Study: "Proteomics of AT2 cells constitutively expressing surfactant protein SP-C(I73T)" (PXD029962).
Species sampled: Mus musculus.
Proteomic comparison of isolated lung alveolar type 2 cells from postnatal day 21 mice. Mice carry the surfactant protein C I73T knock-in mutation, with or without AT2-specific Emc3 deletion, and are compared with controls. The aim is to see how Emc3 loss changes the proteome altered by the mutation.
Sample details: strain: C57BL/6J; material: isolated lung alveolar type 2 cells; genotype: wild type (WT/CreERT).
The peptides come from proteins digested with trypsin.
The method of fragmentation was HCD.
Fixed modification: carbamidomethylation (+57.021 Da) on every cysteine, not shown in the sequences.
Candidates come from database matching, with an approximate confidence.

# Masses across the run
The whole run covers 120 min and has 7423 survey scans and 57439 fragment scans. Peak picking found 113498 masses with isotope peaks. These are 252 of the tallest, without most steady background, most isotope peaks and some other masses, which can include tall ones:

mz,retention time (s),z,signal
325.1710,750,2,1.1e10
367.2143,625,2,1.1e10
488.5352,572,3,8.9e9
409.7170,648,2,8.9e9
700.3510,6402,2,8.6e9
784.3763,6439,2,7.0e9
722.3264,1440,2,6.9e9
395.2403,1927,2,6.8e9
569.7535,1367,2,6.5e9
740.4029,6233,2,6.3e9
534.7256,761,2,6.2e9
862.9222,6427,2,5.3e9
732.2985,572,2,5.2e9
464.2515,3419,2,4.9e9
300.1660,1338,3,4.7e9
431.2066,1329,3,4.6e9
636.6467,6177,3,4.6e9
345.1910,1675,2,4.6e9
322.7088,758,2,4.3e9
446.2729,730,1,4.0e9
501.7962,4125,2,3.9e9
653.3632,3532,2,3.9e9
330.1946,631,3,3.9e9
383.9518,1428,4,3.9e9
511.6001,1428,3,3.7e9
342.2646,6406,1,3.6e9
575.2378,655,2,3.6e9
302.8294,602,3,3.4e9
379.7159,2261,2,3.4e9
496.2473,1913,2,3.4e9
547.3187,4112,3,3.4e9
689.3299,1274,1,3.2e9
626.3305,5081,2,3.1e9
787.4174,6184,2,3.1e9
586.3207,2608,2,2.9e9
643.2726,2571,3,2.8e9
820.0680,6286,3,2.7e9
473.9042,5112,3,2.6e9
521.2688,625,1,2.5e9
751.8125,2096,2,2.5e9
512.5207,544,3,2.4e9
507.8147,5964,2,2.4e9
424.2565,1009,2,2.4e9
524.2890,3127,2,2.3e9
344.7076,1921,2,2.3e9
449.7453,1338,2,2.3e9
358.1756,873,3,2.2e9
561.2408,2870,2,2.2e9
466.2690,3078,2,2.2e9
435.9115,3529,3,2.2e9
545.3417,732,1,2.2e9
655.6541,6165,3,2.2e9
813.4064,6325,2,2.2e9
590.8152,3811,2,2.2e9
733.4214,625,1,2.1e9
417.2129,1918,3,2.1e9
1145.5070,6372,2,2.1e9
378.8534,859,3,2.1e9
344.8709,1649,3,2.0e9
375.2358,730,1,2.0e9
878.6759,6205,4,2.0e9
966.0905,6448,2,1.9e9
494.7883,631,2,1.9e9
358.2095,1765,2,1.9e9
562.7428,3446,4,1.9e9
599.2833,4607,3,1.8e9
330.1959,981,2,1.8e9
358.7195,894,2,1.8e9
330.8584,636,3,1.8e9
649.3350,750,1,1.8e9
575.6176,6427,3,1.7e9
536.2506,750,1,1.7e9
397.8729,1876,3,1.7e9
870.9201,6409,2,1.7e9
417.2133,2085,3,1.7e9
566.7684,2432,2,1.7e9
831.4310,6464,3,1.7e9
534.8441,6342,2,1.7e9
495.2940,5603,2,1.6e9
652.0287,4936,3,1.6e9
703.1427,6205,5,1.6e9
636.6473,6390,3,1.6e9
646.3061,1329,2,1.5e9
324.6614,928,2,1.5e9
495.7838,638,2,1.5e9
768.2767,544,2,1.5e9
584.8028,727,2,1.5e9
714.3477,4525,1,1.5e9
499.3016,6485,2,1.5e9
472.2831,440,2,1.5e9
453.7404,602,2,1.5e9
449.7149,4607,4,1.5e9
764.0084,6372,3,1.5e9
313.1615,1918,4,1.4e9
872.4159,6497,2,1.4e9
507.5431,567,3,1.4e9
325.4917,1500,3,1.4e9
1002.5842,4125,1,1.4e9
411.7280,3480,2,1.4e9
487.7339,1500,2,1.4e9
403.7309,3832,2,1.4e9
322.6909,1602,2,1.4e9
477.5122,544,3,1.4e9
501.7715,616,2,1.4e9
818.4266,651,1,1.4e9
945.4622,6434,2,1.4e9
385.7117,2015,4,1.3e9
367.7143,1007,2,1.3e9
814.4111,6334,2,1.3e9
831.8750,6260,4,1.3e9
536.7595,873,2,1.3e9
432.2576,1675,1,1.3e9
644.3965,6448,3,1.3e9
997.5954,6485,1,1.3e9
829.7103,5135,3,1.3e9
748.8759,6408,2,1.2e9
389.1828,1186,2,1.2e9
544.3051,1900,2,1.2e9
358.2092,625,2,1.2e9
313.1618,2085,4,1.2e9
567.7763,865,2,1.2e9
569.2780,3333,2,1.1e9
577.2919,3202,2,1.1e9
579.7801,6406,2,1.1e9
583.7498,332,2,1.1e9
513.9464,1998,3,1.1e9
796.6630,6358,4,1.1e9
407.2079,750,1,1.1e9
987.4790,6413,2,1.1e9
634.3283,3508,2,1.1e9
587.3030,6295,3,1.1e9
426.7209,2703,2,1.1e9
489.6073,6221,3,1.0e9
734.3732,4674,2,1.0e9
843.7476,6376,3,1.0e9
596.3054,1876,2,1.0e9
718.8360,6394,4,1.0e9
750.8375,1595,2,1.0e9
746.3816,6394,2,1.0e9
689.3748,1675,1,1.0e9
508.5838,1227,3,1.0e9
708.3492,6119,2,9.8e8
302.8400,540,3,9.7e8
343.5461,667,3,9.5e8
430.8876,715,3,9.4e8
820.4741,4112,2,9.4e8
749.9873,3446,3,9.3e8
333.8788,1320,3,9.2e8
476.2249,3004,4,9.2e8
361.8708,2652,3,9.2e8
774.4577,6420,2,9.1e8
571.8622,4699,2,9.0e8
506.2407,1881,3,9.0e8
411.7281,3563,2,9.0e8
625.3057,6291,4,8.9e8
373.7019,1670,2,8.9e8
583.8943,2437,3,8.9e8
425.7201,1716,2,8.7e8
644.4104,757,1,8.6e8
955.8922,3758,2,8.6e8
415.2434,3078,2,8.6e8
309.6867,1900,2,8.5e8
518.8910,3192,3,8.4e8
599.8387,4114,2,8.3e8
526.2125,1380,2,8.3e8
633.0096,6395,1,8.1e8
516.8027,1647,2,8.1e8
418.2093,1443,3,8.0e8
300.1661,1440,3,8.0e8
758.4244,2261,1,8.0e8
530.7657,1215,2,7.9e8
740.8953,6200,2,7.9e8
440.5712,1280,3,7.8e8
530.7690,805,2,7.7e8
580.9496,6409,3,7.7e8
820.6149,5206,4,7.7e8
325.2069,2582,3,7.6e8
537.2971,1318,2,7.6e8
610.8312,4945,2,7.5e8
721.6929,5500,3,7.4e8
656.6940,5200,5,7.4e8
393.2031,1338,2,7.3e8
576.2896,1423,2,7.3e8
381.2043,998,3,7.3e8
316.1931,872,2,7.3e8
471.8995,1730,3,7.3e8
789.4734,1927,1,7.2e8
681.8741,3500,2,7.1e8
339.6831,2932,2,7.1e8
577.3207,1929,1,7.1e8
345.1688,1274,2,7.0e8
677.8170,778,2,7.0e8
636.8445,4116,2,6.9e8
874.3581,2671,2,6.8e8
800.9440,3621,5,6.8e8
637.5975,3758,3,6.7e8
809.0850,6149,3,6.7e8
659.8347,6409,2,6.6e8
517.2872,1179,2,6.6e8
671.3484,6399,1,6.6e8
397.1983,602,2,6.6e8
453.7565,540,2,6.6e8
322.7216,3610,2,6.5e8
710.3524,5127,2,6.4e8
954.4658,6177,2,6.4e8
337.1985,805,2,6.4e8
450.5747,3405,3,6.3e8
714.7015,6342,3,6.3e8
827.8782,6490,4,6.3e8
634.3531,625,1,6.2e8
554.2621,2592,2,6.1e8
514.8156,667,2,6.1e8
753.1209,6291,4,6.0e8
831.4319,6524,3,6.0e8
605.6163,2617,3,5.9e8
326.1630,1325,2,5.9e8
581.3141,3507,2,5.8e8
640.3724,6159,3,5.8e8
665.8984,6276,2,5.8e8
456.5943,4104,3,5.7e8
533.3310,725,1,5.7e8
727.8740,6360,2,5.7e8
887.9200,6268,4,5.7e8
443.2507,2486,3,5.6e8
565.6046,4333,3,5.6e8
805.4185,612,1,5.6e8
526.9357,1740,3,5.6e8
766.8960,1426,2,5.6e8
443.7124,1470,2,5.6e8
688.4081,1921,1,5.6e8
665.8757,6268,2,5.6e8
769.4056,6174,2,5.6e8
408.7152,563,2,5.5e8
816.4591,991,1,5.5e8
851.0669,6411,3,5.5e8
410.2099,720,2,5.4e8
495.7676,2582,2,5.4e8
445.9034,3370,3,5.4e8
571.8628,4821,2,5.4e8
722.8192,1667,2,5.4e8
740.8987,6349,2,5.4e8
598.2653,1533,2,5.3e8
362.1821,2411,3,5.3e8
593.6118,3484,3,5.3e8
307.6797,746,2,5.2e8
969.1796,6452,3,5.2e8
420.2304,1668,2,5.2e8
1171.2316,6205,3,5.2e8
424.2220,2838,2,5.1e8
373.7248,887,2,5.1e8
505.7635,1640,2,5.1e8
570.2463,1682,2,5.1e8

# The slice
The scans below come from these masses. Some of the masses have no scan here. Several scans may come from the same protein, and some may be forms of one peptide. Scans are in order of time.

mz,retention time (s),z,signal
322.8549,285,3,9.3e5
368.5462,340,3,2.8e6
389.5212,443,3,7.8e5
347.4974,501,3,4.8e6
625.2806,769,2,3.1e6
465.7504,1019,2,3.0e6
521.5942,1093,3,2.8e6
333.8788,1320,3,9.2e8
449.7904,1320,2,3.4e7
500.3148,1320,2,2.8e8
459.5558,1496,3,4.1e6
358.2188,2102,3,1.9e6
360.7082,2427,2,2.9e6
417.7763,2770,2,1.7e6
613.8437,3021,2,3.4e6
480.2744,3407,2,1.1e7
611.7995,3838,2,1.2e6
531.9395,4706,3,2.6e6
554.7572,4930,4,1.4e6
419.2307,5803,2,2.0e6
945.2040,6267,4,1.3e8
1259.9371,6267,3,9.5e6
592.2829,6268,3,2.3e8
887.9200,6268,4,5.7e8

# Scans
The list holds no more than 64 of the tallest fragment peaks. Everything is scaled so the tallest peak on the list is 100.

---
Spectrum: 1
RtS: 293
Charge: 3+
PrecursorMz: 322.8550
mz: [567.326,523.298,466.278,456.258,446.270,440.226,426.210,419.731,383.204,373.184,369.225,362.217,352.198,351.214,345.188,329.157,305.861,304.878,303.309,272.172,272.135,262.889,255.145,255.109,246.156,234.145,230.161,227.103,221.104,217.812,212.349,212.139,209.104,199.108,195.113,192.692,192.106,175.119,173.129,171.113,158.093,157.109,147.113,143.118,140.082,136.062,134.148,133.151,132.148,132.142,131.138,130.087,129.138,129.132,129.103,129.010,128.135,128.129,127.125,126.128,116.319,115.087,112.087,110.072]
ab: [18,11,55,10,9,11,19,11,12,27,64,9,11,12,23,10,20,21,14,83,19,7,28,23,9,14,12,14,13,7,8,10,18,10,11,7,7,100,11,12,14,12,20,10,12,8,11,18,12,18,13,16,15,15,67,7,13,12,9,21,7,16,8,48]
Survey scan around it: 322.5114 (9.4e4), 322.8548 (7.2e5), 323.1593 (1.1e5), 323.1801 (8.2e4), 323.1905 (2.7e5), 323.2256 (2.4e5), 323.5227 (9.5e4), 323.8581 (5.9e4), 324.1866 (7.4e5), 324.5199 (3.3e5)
Plausible peptides:
1. KDRTPPPR [very high, 99%]
Protein: Small ribosomal subunit protein eS26 (Rps26, P62855)
Peaks accounted for: 112.087 imm(R-NH3) | 157.109 y1-H2O | 158.093 y1-NH3 | 175.119 y1 | 192.106 b3-NH3(2+) | 227.103 b2-NH3 | 255.145 y2-NH3 | 272.172 y2 | 351.214 y3-H2O | 352.198 y3-NH3 | 362.217 y6(2+) | 369.225 y3 | 373.184 int. DRT | 383.204 b3-NH3 | 419.731 y7(2+) | 466.278 y4 | 567.326 y5

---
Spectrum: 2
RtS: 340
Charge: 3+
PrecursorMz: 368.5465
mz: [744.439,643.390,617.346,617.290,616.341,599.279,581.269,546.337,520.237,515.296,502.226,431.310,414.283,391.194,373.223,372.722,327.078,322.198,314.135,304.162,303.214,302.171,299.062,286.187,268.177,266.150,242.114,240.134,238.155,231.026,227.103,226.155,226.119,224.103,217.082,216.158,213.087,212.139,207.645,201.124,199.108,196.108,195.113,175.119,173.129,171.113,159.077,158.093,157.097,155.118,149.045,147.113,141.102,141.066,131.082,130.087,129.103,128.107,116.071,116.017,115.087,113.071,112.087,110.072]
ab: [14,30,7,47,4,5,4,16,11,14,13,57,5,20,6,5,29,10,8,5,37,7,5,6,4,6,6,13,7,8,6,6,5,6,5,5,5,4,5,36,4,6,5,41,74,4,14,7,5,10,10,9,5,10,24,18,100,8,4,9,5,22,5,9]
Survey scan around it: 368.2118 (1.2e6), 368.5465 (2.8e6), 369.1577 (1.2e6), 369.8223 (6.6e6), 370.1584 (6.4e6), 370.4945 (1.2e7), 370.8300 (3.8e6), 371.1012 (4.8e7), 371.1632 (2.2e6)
Plausible peptides:
1. GTTVTPDKRK selected as M+1 [very high, 99%]
Protein: Proteasomal ubiquitin receptor ADRM1 (Adrm1, Q9JKV1)
Peaks accounted for: 112.087 imm(R-NH3) | 129.103 y1-H2O | 130.087 y1-NH3 | 131.082 a2 | 141.066 b2-H2O | 147.113 y1 | 159.077 b2 | 207.645 y3-NH3(2+) | 216.158 y3(2+) | 242.114 b3-H2O | 286.187 y2-NH3 | 302.171 int. TTV | 303.214 y2 | 314.135 int. TPD | 322.198 y5(2+) | 372.722 y6(2+) | 373.223 y6(2+) 13C | 414.283 y3-NH3 | 431.310 y3 | 546.337 y4 | 643.390 y5 | 744.439 y6

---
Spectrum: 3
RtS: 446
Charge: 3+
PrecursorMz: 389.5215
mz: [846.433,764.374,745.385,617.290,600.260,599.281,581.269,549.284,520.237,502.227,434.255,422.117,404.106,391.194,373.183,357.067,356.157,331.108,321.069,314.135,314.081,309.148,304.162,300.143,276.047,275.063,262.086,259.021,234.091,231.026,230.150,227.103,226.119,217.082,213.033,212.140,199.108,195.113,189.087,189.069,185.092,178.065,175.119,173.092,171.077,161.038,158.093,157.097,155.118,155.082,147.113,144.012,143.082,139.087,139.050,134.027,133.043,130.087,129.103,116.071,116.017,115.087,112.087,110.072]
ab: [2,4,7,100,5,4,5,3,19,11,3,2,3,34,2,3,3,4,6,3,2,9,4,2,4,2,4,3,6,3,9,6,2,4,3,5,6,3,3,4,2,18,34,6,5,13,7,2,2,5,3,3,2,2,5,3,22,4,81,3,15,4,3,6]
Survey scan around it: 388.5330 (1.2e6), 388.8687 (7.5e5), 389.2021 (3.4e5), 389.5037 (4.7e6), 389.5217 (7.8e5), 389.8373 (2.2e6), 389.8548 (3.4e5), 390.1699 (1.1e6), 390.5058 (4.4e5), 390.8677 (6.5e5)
Plausible peptides:
1. AETTSQDKMR [moderate, 75%]
Protein: Apoptosis-associated speck-like protein containing a CARD (Pycard, Q9EPB4), if the peptide is right
Peaks accounted for: 112.087 imm(R-NH3) | 158.093 y1-NH3 | 173.092 a2 | 175.119 y1 | 434.255 y3 | 549.284 y4 | 600.260 b6-H2O | 764.374 y6
Probably co-isolated: CCTKPESER [z=3] - 304.162 y2 | 321.069 b2 | 391.194 y3 | 422.117 b3 | 520.237 y4 | 617.290 y5 | 745.385 y6 | 846.433 y7

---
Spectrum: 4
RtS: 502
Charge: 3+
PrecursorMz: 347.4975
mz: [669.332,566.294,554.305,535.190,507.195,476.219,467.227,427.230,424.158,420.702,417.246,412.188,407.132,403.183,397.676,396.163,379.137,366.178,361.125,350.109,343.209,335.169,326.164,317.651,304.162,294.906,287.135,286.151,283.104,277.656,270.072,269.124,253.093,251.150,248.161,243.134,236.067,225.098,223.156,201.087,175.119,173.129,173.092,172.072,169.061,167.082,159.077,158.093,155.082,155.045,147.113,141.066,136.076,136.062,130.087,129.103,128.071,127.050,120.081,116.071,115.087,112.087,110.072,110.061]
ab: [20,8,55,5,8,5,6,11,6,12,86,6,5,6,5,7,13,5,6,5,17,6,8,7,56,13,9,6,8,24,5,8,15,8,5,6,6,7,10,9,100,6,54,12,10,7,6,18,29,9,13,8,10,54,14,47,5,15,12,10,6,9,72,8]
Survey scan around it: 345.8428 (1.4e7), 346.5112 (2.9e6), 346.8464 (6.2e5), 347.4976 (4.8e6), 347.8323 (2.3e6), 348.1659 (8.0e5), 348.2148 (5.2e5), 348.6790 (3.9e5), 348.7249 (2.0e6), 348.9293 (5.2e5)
Plausible peptides:
1. AEGNDHIER [very high, 99%]
Protein: BOS complex subunit NOMO1 (Nomo1, Q6GQT9)
Peaks accounted for: 110.072 imm(H) | 112.087 imm(R-NH3) | 158.093 y1-NH3 | 172.072 int. GN | 173.092 a2 | 175.119 y1 | 201.087 b2 | 223.156 int. HI-CO | 225.098 int. DH-CO | 243.134 int. IE | 251.150 int. HI | 253.093 int. DH | 277.656 y4(2+) | 286.151 y2-H2O | 287.135 y2-NH3 | 304.162 y2 | 326.164 y5-H2O(2+) | 335.169 y5(2+) | 366.178 int. DHI | 412.188 y7-NH3(2+) | 417.246 y3 | 420.702 y7(2+) | 424.158 int. GNDH | 476.219 y8-H2O(2+) | 554.305 y4 | 669.332 y5

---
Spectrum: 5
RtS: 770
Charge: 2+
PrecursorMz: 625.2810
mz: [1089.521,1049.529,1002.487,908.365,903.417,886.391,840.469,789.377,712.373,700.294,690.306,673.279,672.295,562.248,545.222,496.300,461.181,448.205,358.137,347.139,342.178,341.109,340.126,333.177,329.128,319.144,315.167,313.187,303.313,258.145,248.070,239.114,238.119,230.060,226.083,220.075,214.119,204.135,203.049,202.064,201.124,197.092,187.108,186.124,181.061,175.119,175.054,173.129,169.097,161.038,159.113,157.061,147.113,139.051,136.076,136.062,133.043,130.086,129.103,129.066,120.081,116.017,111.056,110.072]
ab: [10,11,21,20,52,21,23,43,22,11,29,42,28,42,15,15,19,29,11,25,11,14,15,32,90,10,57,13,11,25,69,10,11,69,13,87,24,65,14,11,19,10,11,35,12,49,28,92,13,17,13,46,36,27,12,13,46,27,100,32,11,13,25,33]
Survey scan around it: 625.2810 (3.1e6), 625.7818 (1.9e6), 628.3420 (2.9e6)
Plausible peptides:
1. CSVNVQNDEGK [very high, 99%]
Protein: Endothelial cell-selective adhesion molecule (Esam, Q925F2)
Peaks accounted for: 129.103 y1-H2O | 130.086 y1-NH3 | 133.043 a1 | 147.113 y1 | 186.124 y2-H2O | 187.108 y2-NH3 | 204.135 y2 | 214.119 int. VN | 220.075 a2 | 230.060 b2-H2O | 248.070 b2 | 313.187 int. VNV | 315.167 y3-H2O | 319.144 a3 | 329.128 b3-H2O | 333.177 y3 | 342.178 int. NVQ | 347.139 b3 | 358.137 int. QND | 448.205 y4 | 461.181 b4 | 545.222 y5-NH3 | 562.248 y5 | 672.295 y6-H2O | 673.279 y6-NH3 | 690.306 y6 | 789.377 y7 | 886.391 y8-NH3 | 903.417 y8 | 1002.487 y9 | 1089.521 y10

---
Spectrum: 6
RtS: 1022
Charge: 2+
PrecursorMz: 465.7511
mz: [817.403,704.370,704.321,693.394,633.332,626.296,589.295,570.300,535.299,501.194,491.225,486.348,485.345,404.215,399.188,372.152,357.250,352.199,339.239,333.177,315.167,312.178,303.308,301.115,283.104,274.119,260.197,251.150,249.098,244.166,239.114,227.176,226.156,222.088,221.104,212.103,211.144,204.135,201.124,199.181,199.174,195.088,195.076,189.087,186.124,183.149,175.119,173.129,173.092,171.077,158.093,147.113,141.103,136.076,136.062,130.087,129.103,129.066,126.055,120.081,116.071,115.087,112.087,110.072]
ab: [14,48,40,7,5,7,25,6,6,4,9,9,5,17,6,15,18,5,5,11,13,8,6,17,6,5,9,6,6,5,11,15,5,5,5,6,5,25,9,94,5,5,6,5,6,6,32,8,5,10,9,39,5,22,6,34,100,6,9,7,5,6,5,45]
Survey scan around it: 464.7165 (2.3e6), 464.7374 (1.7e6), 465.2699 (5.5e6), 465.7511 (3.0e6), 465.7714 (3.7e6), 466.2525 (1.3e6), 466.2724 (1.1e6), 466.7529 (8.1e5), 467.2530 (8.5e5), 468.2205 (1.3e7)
Plausible peptides:
1. LLDGQAEGK [very high, 99%]
Protein: Sterile alpha motif domain-containing protein 9-like (Samd9l, Q69Z37)
Peaks accounted for: 129.103 y1-H2O | 130.087 y1-NH3 | 147.113 y1 | 186.124 y2-H2O | 199.181 a2 | 204.135 y2 | 227.176 b2 | 301.115 int. DGQ | 315.167 y3-H2O | 333.177 y3 | 372.152 int. DGQA | 404.215 y4 | 589.295 y6 | 704.321 y7 | 817.403 y8

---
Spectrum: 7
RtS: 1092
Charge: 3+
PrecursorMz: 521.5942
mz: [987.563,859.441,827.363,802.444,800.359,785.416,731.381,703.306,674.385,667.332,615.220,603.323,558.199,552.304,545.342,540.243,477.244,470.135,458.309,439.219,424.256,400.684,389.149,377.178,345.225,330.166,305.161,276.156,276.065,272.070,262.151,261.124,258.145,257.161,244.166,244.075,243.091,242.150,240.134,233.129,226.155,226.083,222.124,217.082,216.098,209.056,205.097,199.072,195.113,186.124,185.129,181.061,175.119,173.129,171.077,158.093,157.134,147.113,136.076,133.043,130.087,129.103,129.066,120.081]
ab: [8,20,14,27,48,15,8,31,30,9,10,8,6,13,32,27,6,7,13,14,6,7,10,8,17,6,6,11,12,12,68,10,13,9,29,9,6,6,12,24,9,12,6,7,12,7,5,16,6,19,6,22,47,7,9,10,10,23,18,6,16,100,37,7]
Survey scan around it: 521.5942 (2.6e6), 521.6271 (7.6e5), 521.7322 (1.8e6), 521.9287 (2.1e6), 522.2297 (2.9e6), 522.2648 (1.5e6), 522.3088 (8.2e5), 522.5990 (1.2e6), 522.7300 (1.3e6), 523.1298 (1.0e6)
Plausible peptides:
1. QCDTAGKQESIAVR [very high, 99%]
Protein: Tether containing UBX domain for GLUT4 (Aspscr1, Q8VBT9)
Peaks accounted for: 133.043 imm(C(cam)) | 158.093 y1-NH3 | 175.119 y1 | 257.161 y2-NH3 | 272.070 b2-NH3 | 330.166 int. ESI | 345.225 y3 | 458.309 y4 | 545.342 y5 | 558.199 b5-H2O | 615.220 b6-H2O | 674.385 y6 | 785.416 y7-NH3 | 802.444 y7 | 987.563 y9

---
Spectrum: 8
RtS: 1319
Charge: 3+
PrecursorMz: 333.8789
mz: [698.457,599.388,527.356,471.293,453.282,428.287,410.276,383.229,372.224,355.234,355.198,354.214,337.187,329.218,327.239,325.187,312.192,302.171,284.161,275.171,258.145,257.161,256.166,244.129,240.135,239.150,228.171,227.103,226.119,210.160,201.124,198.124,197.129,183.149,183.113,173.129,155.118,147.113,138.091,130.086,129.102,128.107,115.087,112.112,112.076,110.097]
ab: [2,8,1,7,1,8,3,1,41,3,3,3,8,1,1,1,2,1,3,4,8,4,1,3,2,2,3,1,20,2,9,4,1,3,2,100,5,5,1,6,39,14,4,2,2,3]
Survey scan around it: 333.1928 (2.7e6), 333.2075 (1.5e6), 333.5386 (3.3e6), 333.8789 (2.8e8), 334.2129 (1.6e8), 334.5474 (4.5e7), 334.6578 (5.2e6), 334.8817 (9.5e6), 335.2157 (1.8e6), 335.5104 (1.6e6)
Plausible peptides:
1. TVTVKVPQK [very high, 99%]
Protein: Aldehyde dehydrogenase, mitochondrial (Aldh2, P47738)
Peaks accounted for: 129.102 y1-H2O | 130.086 y1-NH3 | 138.091 y2(2+) | 147.113 y1 | 173.129 a2 | 183.113 b2-H2O | 197.129 int. VP | 198.124 int. PQ-CO | 201.124 b2 | 226.119 int. PQ | 228.171 int. VK | 256.166 b5-H2O(2+) | 257.161 y2-H2O | 258.145 y2-NH3 | 275.171 y2 | 284.161 b3-H2O | 302.171 b3 | 325.187 int. VPQ | 327.239 int. VKV | 329.218 int. TVK | 354.214 y3-H2O | 355.198 y3-NH3 | 372.224 y3 | 383.229 b4-H2O | 428.287 int. VTVK | 453.282 y4-H2O | 471.293 y4 | 599.388 y5 | 698.457 y6

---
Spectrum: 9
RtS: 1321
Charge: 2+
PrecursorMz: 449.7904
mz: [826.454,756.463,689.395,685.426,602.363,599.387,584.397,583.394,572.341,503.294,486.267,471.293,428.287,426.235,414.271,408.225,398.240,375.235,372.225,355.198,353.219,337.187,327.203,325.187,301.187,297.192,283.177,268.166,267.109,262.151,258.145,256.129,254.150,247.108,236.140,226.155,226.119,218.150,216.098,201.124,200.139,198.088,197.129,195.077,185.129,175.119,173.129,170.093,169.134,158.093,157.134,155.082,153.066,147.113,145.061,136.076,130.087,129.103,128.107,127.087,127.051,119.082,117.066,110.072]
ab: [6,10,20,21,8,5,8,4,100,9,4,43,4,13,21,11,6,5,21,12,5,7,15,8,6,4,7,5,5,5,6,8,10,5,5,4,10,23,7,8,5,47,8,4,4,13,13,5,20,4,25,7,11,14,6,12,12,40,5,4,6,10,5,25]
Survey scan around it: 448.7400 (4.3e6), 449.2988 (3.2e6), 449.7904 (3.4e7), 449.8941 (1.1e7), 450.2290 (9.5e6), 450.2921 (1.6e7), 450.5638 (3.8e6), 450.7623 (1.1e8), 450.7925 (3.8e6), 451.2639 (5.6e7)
Against scan 8, this peptide measures about 101.05 Da lighter. The two peak together, so the shorter may have broken off the longer in the ion source. Recurring here: that scan's y1, y3, y4 and y5. Moved by the same mass: that scan's b3 to 201.124 (b2 here).
Plausible peptides:
1. VTVKVPQK [very high, 99%]
Protein: Aldehyde dehydrogenase, mitochondrial (Aldh2, P47738)
Peaks accounted for: 129.103 y1-H2O | 130.087 y1-NH3 | 147.113 y1 | 173.129 a2 | 201.124 b2 | 258.145 y2-NH3 | 355.198 y3-NH3 | 372.225 y3 | 428.287 b4 | 471.293 y4 | 599.387 y5

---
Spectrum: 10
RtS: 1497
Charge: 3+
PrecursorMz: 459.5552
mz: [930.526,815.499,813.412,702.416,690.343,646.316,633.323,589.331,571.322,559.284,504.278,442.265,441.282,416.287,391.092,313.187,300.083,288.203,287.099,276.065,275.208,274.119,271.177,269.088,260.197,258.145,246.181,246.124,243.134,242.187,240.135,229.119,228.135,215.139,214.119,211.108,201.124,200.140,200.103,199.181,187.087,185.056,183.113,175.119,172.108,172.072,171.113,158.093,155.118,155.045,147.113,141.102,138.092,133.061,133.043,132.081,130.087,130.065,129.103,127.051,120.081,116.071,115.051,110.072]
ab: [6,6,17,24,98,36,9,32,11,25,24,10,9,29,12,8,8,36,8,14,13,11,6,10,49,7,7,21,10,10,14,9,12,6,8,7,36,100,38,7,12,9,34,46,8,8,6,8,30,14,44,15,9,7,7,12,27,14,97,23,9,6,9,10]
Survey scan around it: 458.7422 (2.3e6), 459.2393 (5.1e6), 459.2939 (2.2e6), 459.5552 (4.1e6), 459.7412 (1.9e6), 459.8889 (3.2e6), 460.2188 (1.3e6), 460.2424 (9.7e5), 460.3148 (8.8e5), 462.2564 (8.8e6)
Plausible peptides:
1. GNDCDLLEGQKK [very high, 99%]
Protein: Protein odr-4 homolog (Odr4, Q4PJX1)
Peaks accounted for: 129.103 y1-H2O | 130.087 y1-NH3 | 133.043 imm(C(cam)) | 147.113 y1 | 155.045 b2-NH3 | 172.072 b2 | 269.088 b3-H2O | 275.208 y2 | 287.099 b3 | 571.322 y5-H2O | 589.331 y5 | 702.416 y6 | 815.499 y7 | 930.526 y8

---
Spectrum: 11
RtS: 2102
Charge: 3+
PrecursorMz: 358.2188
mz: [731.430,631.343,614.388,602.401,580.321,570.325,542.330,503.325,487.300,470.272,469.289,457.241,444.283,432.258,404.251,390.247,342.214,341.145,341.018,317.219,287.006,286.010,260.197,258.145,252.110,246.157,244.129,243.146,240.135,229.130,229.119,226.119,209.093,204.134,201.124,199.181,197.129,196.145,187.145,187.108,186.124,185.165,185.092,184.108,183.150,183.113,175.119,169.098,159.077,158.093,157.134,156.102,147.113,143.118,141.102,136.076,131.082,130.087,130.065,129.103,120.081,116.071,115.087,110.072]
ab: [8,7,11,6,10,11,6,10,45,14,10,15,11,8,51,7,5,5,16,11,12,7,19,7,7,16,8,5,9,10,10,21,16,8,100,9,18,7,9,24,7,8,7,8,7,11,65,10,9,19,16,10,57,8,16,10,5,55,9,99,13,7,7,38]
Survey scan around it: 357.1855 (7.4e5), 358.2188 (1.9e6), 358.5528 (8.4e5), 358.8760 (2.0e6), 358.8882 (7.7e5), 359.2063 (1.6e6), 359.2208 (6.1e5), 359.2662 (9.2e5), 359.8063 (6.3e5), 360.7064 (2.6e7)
Plausible peptides:
1. VNKDIVSGLK [very high, 99%]
Protein: Rho GDP-dissociation inhibitor 2 (Arhgdib, Q61599)
Peaks accounted for: 129.103 y1-H2O | 130.087 y1-NH3 | 147.113 y1 | 186.124 a2 | 226.119 int. VSG-H2O | 240.135 int. SGL-H2O | 244.129 int. VSG | 258.145 int. SGL | 260.197 y2 | 317.219 y3 | 342.214 b3 | 404.251 y4 | 457.241 b4 | 503.325 y5 | 542.330 a5 | 570.325 b5 | 731.430 y7

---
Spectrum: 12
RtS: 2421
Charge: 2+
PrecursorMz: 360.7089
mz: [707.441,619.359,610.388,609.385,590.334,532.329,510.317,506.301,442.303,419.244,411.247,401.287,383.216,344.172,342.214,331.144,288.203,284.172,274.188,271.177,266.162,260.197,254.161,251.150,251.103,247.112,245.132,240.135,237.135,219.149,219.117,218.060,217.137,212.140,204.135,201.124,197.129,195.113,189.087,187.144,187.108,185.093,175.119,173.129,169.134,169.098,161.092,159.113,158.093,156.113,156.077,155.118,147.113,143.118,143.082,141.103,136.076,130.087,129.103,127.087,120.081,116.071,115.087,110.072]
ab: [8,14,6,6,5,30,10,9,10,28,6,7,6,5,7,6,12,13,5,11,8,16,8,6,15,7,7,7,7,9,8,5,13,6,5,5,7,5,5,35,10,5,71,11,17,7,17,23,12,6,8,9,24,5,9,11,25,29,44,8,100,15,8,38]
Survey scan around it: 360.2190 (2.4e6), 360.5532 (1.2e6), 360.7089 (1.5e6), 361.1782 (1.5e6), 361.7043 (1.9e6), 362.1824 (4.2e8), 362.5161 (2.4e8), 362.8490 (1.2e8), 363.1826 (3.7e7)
Plausible peptides: none found

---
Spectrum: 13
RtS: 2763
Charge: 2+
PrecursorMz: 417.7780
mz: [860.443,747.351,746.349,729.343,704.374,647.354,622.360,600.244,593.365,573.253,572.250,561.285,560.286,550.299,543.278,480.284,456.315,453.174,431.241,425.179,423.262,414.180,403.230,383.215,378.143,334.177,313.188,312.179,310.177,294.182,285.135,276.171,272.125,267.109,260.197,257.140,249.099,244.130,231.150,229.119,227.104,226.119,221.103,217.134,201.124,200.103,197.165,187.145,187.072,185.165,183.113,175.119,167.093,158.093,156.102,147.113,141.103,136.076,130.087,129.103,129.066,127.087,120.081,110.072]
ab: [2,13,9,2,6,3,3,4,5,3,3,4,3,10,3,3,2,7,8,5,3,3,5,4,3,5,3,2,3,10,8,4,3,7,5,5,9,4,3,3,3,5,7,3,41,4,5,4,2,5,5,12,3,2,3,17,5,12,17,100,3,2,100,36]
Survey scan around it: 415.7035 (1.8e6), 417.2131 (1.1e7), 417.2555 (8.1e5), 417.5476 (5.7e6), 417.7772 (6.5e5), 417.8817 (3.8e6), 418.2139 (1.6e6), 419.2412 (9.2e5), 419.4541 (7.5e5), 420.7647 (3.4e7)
Plausible peptides:
1. KILGYIK [high, 85%]
Protein: Aldehyde dehydrogenase, mitochondrial (Aldh2, P47738) (or a close relative)
Peaks accounted for: 129.103 y1-H2O | 130.087 y1-NH3 | 136.076 imm(Y) | 147.113 y1 | 260.197 y2 | 423.262 y3 | 480.284 y4 | 593.365 y5

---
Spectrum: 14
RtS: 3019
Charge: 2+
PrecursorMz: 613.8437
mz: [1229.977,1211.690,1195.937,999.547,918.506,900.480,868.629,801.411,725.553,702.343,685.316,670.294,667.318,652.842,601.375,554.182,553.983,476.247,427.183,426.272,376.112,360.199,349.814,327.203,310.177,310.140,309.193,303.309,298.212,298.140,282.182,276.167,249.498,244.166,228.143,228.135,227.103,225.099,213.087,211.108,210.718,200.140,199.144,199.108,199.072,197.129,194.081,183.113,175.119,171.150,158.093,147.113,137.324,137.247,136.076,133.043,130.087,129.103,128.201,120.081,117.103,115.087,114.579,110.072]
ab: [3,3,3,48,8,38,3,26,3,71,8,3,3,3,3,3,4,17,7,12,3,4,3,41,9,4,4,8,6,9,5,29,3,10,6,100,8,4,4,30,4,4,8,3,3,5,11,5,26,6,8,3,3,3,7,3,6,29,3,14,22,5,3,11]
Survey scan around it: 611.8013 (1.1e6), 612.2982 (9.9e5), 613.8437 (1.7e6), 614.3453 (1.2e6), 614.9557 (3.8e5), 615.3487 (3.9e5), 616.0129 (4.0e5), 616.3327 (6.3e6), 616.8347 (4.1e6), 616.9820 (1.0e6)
Plausible peptides:
1. VQVVVPEAETR [very high, 99%]
Protein: BOS complex subunit NOMO1 (Nomo1, Q6GQT9)
Peaks accounted for: 158.093 y1-NH3 | 171.150 int. VV-CO | 175.119 y1 | 197.129 int. VP | 199.108 int. PE-CO | 199.144 int. VV | 200.140 a2 | 211.108 b2-NH3 | 227.103 int. PE | 228.135 b2 | 276.167 y2 | 298.140 int. PEA | 298.212 int. VVV | 309.193 b3-H2O | 310.177 b3-NH3 | 327.203 b3 | 426.272 b4 | 427.183 int. PEAE | 476.247 y4 | 685.316 y6-NH3 | 702.343 y6 | 801.411 y7 | 900.480 y8 | 999.547 y9

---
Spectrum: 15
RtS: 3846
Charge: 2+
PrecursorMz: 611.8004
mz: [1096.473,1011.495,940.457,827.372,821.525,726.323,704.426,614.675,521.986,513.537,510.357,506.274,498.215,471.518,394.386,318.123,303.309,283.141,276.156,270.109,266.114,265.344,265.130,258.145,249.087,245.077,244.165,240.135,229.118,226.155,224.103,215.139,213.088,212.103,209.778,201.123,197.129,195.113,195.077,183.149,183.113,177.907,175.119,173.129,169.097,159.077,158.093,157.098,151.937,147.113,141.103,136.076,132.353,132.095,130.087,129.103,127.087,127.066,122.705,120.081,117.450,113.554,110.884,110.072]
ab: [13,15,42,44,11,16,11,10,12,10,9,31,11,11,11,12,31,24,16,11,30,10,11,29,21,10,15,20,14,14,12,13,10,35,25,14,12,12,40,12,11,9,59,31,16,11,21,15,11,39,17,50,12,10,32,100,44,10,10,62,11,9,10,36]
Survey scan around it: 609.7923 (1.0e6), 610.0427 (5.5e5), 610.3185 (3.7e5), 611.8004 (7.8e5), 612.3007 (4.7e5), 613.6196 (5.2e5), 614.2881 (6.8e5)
Plausible peptides:
1. NPALTDIYCR [very high, 99%]
Protein: Protein PML (Pml, Q60953)
Peaks accounted for: 136.076 imm(Y) | 158.093 y1-NH3 | 175.119 y1 | 195.077 b2-NH3 | 212.103 b2 | 265.130 b3-H2O | 266.114 b3-NH3 | 283.141 b3 | 318.123 y2-NH3 | 498.215 y3 | 726.323 y5 | 827.372 y6 | 940.457 y7 | 1011.495 y8

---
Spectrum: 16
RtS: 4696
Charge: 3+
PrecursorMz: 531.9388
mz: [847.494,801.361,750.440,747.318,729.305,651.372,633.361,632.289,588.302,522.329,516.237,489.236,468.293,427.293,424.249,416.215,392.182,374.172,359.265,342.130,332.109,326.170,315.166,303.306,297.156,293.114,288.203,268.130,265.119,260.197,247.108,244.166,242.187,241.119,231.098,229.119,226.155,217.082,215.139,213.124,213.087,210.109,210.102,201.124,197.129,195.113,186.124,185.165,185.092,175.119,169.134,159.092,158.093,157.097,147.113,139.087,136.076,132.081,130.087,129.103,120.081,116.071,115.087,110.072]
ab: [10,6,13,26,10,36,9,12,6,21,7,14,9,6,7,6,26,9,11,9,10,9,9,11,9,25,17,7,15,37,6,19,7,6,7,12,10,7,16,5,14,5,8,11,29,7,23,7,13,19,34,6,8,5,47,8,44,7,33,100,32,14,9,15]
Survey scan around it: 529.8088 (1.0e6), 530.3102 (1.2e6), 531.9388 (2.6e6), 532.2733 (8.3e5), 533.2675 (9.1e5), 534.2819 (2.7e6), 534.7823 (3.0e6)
Plausible peptides:
1. GKETTDDPVEYVLK [very high, 99%]
Protein: Hydroxylysine kinase (Hykk, Q5U5V2)
Peaks accounted for: 129.103 y1-H2O | 130.087 y1-NH3 | 136.076 imm(Y) | 147.113 y1 | 186.124 b2 | 242.187 y2-H2O | 260.197 y2 | 297.156 b3-H2O | 315.166 b3 | 326.170 int. PVE | 332.109 int. TDD | 359.265 y3 | 374.172 int. VEY-H2O | 392.182 int. VEY | 416.215 b4 | 424.249 y7(2+) | 489.236 int. PVEY | 522.329 y4 | 588.302 int. PVEYV | 632.289 b6 | 633.361 y5-H2O | 651.372 y5 | 729.305 b7-H2O | 747.318 b7 | 750.440 y6 | 847.494 y7

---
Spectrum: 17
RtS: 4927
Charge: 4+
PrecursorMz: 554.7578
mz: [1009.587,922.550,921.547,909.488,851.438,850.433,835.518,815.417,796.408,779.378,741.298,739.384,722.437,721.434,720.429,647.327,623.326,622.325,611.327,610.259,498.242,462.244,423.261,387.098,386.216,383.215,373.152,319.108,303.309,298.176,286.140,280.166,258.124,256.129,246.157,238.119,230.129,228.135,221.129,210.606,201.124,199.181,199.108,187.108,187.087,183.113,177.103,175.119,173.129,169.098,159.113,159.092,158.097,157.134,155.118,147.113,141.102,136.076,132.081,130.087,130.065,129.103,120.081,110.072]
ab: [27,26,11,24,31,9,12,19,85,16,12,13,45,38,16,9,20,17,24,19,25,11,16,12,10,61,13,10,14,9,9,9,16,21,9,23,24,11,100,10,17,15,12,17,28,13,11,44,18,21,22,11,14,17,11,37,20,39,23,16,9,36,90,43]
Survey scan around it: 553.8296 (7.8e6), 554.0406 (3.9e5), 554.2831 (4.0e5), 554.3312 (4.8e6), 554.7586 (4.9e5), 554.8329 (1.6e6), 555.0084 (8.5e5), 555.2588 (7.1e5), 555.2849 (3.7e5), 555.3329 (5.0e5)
Plausible peptides:
1. TFDSAHAQMCSAIGQLDHAR [high, 90%]
Protein: Protein PML (Pml, Q60953)
Peaks accounted for: 110.072 imm(H) | 120.081 imm(F) | 175.119 y1 | 221.129 a2 | 246.157 y2 | 319.108 int. CSA | 383.215 y3 | 498.242 y4 | 611.327 y5 | 739.384 y6 | 796.408 y7 | 909.488 y8

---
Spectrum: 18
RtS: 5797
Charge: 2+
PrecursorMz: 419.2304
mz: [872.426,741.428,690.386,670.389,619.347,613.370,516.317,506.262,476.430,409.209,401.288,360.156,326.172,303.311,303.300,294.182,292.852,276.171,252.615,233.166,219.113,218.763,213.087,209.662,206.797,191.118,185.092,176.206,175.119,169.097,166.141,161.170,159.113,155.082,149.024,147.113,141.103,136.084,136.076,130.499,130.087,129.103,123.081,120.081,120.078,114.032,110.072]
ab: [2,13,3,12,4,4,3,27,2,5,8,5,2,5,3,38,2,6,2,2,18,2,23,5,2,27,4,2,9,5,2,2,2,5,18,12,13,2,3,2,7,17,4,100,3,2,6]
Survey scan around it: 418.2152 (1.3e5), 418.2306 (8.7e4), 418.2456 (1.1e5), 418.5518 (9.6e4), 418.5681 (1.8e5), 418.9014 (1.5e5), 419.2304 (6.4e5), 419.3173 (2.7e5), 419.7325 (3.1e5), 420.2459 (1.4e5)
Plausible peptides:
1. FAIPDFK [very high, 99%]
Protein: V-type proton ATPase subunit C 2 (Atp6v1c2, Q99L60)
Peaks accounted for: 120.081 imm(F) | 129.103 y1-H2O | 130.087 y1-NH3 | 147.113 y1 | 185.092 int. PD-CO | 191.118 a2 | 213.087 int. PD | 219.113 b2 | 276.171 y2-H2O | 294.182 y2 | 326.172 int. IPD | 360.156 int. PDF | 409.209 y3 | 506.262 y4 | 619.347 y5 | 690.386 y6

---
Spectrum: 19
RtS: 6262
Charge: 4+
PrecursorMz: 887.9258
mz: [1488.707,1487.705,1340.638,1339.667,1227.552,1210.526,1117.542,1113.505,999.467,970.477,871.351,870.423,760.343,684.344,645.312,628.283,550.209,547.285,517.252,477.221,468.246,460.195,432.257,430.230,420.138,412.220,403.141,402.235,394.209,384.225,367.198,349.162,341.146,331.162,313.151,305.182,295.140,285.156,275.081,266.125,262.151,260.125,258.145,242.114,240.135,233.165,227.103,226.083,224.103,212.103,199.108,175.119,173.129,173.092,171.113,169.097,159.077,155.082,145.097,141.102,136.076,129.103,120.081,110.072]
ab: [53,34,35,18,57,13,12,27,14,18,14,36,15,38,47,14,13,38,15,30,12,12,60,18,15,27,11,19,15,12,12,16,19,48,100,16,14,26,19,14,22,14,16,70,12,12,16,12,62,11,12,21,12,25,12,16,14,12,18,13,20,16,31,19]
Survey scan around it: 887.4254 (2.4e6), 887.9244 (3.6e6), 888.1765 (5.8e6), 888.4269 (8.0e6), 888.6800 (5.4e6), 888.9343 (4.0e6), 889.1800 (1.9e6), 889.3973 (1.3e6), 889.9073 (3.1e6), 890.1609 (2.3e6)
Plausible peptides:
1. ATSAVPAPNHQPEVFCNQIFINNEWHDAVSR [very high, 99%]
Protein: Aldehyde dehydrogenase, mitochondrial (Aldh2, P47738)
Peaks accounted for: 110.072 imm(H) | 120.081 imm(F) | 141.102 int. PA-CO | 145.097 a2 | 155.082 b2-H2O | 159.077 int. SA | 169.097 int. PA | 171.113 int. AV | 173.092 b2 | 175.119 y1 | 199.108 int. PE-CO | 212.103 int. PN | 227.103 int. PE | 240.135 int. SAV-H2O | 242.114 b3-H2O | 258.145 int. SAV | 260.125 b3 | 262.151 y2 | 266.125 int. HQ | 275.081 int. CN | 313.151 b4-H2O | 331.162 b4 | 349.162 int. PNH | 402.235 a5 | 403.141 int. CNQ | 412.220 b5-H2O | 430.230 b5 | 432.257 y4 | 477.221 int. PNHQ | 517.252 int. PAPNH | 547.285 y5 | 550.209 int. FCNQ | 645.312 int. PAPNHQ | 684.344 y6 | 870.423 y7 | 999.467 y8 | 1113.505 y9 | 1210.526 y10-NH3 | 1227.552 y10 | 1340.638 y11 | 1487.705 y12 | 1488.707 y12 13C

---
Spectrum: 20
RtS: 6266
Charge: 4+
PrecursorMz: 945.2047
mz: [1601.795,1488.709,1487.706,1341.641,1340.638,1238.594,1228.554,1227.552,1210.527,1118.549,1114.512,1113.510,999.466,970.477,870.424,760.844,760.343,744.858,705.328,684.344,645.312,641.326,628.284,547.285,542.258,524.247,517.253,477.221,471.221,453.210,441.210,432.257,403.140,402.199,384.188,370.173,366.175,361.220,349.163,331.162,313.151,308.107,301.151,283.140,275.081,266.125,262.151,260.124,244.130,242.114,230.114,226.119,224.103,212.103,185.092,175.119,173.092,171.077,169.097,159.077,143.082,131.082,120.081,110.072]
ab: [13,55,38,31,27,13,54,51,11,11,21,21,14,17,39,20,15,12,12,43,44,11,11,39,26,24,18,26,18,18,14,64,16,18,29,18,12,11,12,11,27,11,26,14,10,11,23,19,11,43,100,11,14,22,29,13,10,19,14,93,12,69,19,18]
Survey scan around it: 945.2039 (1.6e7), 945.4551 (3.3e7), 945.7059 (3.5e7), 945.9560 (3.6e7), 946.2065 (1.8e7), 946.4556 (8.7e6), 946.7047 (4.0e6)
Relative to scan 19, this peptide measures about 229.12 Da heavier. The two peak together, so the shorter may have broken off the longer in the ion source. Recurring here: that scan's y5, y6, y7, y8, y9, y10, y11 and y12. Moved by the same mass: scan 19's b2 to 402.199 (b5 here).
Plausible peptides:
1. SAAATSAVPAPNHQPEVFCNQIFINNEWHDAVSR [high, 90%]
Protein: Aldehyde dehydrogenase, mitochondrial (Aldh2, P47738)
Peaks accounted for: 110.072 imm(H) | 120.081 imm(F) | 131.082 a2 | 143.082 int. AA | 159.077 b2 | 169.097 int. PA | 173.092 int. AT | 175.119 y1 | 212.103 b3-H2O | 226.119 int. QP | 230.114 b3 | 242.114 int. ATS-H2O | 244.130 int. AAT | 260.124 int. ATS | 262.151 y2 | 266.125 int. HQ | 275.081 int. CN | 283.140 b4-H2O | 301.151 b4 | 308.107 int. FC | 331.162 int. AATS | 349.163 int. PNH | 361.220 y3 | 384.188 b5-H2O | 402.199 b5 | 403.140 int. CNQ | 432.257 y4 | 471.221 b6-H2O | 477.221 int. PNHQ | 517.253 int. PAPNH | 542.258 b7-H2O | 547.285 y5 | 641.326 b8-H2O | 645.312 int. PAPNHQ | 684.344 y6 | 870.424 y7 | 999.466 y8 | 1113.510 y9 | 1114.512 y9 13C | 1210.527 y10-NH3 | 1227.552 y10 | 1228.554 y10 13C | 1340.638 y11 | 1341.641 y11 13C | 1487.706 y12 | 1488.709 y12 13C

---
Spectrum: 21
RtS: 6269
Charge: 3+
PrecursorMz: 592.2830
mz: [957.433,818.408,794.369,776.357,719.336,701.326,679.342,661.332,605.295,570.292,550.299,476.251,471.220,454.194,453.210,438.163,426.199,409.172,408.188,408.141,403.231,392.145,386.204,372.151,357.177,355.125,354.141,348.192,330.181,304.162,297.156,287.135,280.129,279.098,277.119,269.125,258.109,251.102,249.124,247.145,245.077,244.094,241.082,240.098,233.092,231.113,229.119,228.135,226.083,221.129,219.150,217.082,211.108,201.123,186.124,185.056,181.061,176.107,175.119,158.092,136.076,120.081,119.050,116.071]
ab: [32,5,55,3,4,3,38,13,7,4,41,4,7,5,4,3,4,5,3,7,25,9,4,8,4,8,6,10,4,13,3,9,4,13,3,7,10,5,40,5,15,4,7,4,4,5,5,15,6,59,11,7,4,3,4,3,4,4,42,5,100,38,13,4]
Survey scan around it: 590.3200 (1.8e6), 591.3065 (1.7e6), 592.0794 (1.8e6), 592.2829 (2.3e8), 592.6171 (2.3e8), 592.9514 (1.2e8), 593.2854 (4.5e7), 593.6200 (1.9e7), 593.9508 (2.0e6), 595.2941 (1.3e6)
Plausible peptides:
1. TFVQENVYDEFVER [very high, 99%]
Protein: Aldehyde dehydrogenase, mitochondrial (Aldh2, P47738)
Peaks accounted for: 120.081 imm(F) | 136.076 imm(Y) | 158.092 y1-NH3 | 175.119 y1 | 201.123 int. VE-CO | 211.108 int. VE-H2O | 217.082 int. DE-CO | 219.150 int. FV-CO | 221.129 a2 | 226.083 int. EN-H2O | 228.135 int. VQ | 229.119 int. VE | 231.113 b2-H2O | 240.098 int. QE-H2O | 244.094 int. EN | 245.077 int. DE | 247.145 int. FV | 249.124 b2 | 251.102 int. YD-CO | 258.109 int. QE | 277.119 int. EF | 279.098 int. YD | 287.135 y2-NH3 | 304.162 y2 | 330.181 b3-H2O | 348.192 b3 | 354.141 int. QEN-H2O | 357.177 int. VQE | 372.151 int. QEN | 386.204 y3-NH3 | 392.145 int. DEF | 403.231 y3 | 408.141 int. YDE | 471.220 int. VQEN | 476.251 b4 | 550.299 y4 | 605.295 b5 | 661.332 y5-H2O | 679.342 y5 | 701.326 b6-H2O | 719.336 b6 | 776.357 y6-H2O | 794.369 y6 | 818.408 b7 | 957.433 y7

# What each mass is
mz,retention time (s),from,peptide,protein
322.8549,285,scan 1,KDRTPPPR,Rps26
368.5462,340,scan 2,GTTVTPDKRK selected as M+1,Adrm1
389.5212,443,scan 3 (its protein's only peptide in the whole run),AETTSQDKMR (uncertain),"Pycard, if the peptide is right (rests on one peptide)"
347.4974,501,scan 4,AEGNDHIER,Nomo1
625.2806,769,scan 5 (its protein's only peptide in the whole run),CSVNVQNDEGK,Esam (rests on one peptide)
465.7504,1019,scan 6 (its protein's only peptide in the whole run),LLDGQAEGK,Samd9l (rests on one peptide)
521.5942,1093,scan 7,QCDTAGKQESIAVR,Aspscr1
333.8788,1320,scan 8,TVTVKVPQK,Aldh2
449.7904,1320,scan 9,VTVKVPQK,Aldh2
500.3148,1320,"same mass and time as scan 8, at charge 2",TVTVKVPQK,Aldh2
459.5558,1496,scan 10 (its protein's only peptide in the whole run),GNDCDLLEGQKK,Odr4 (rests on one peptide)
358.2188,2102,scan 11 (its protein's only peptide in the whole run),VNKDIVSGLK,Arhgdib (rests on one peptide)
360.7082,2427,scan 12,unknown,-
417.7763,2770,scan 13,KILGYIK,Aldh2 (or a close relative)
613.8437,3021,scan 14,VQVVVPEAETR,Nomo1
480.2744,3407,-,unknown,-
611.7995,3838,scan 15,NPALTDIYCR,Pml
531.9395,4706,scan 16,GKETTDDPVEYVLK,Hykk
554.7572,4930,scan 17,TFDSAHAQMCSAIGQLDHAR,Pml
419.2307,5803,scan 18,FAIPDFK,Atp6v1c2
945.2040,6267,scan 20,SAAATSAVPAPNHQPEVFCNQIFINNEWHDAVSR,Aldh2
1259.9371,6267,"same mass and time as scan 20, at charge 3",SAAATSAVPAPNHQPEVFCNQIFINNEWHDAVSR,Aldh2
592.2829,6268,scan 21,TFVQENVYDEFVER,Aldh2
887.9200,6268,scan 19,ATSAVPAPNHQPEVFCNQIFINNEWHDAVSR,Aldh2

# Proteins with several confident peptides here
- Scans 4 and 14: 2 peptides of BOS complex subunit NOMO1 (Nomo1, Q6GQT9). These scans cover residues 456-466 and 1012-1020 of its 1214 residues.
- Scans 8, 9, 13, 19, 20 and 21: 6 peptides of Aldehyde dehydrogenase, mitochondrial (Aldh2, P47738). These scans cover residues 20-53, 327-340, 371-377 and 509-517 of its 519 residues. 1 of the peptides could also come from a close relative.
- Scans 15 and 17: 2 peptides of Protein PML (Pml, Q60953). These scans cover residues 200-209 and 257-276 of its 885 residues.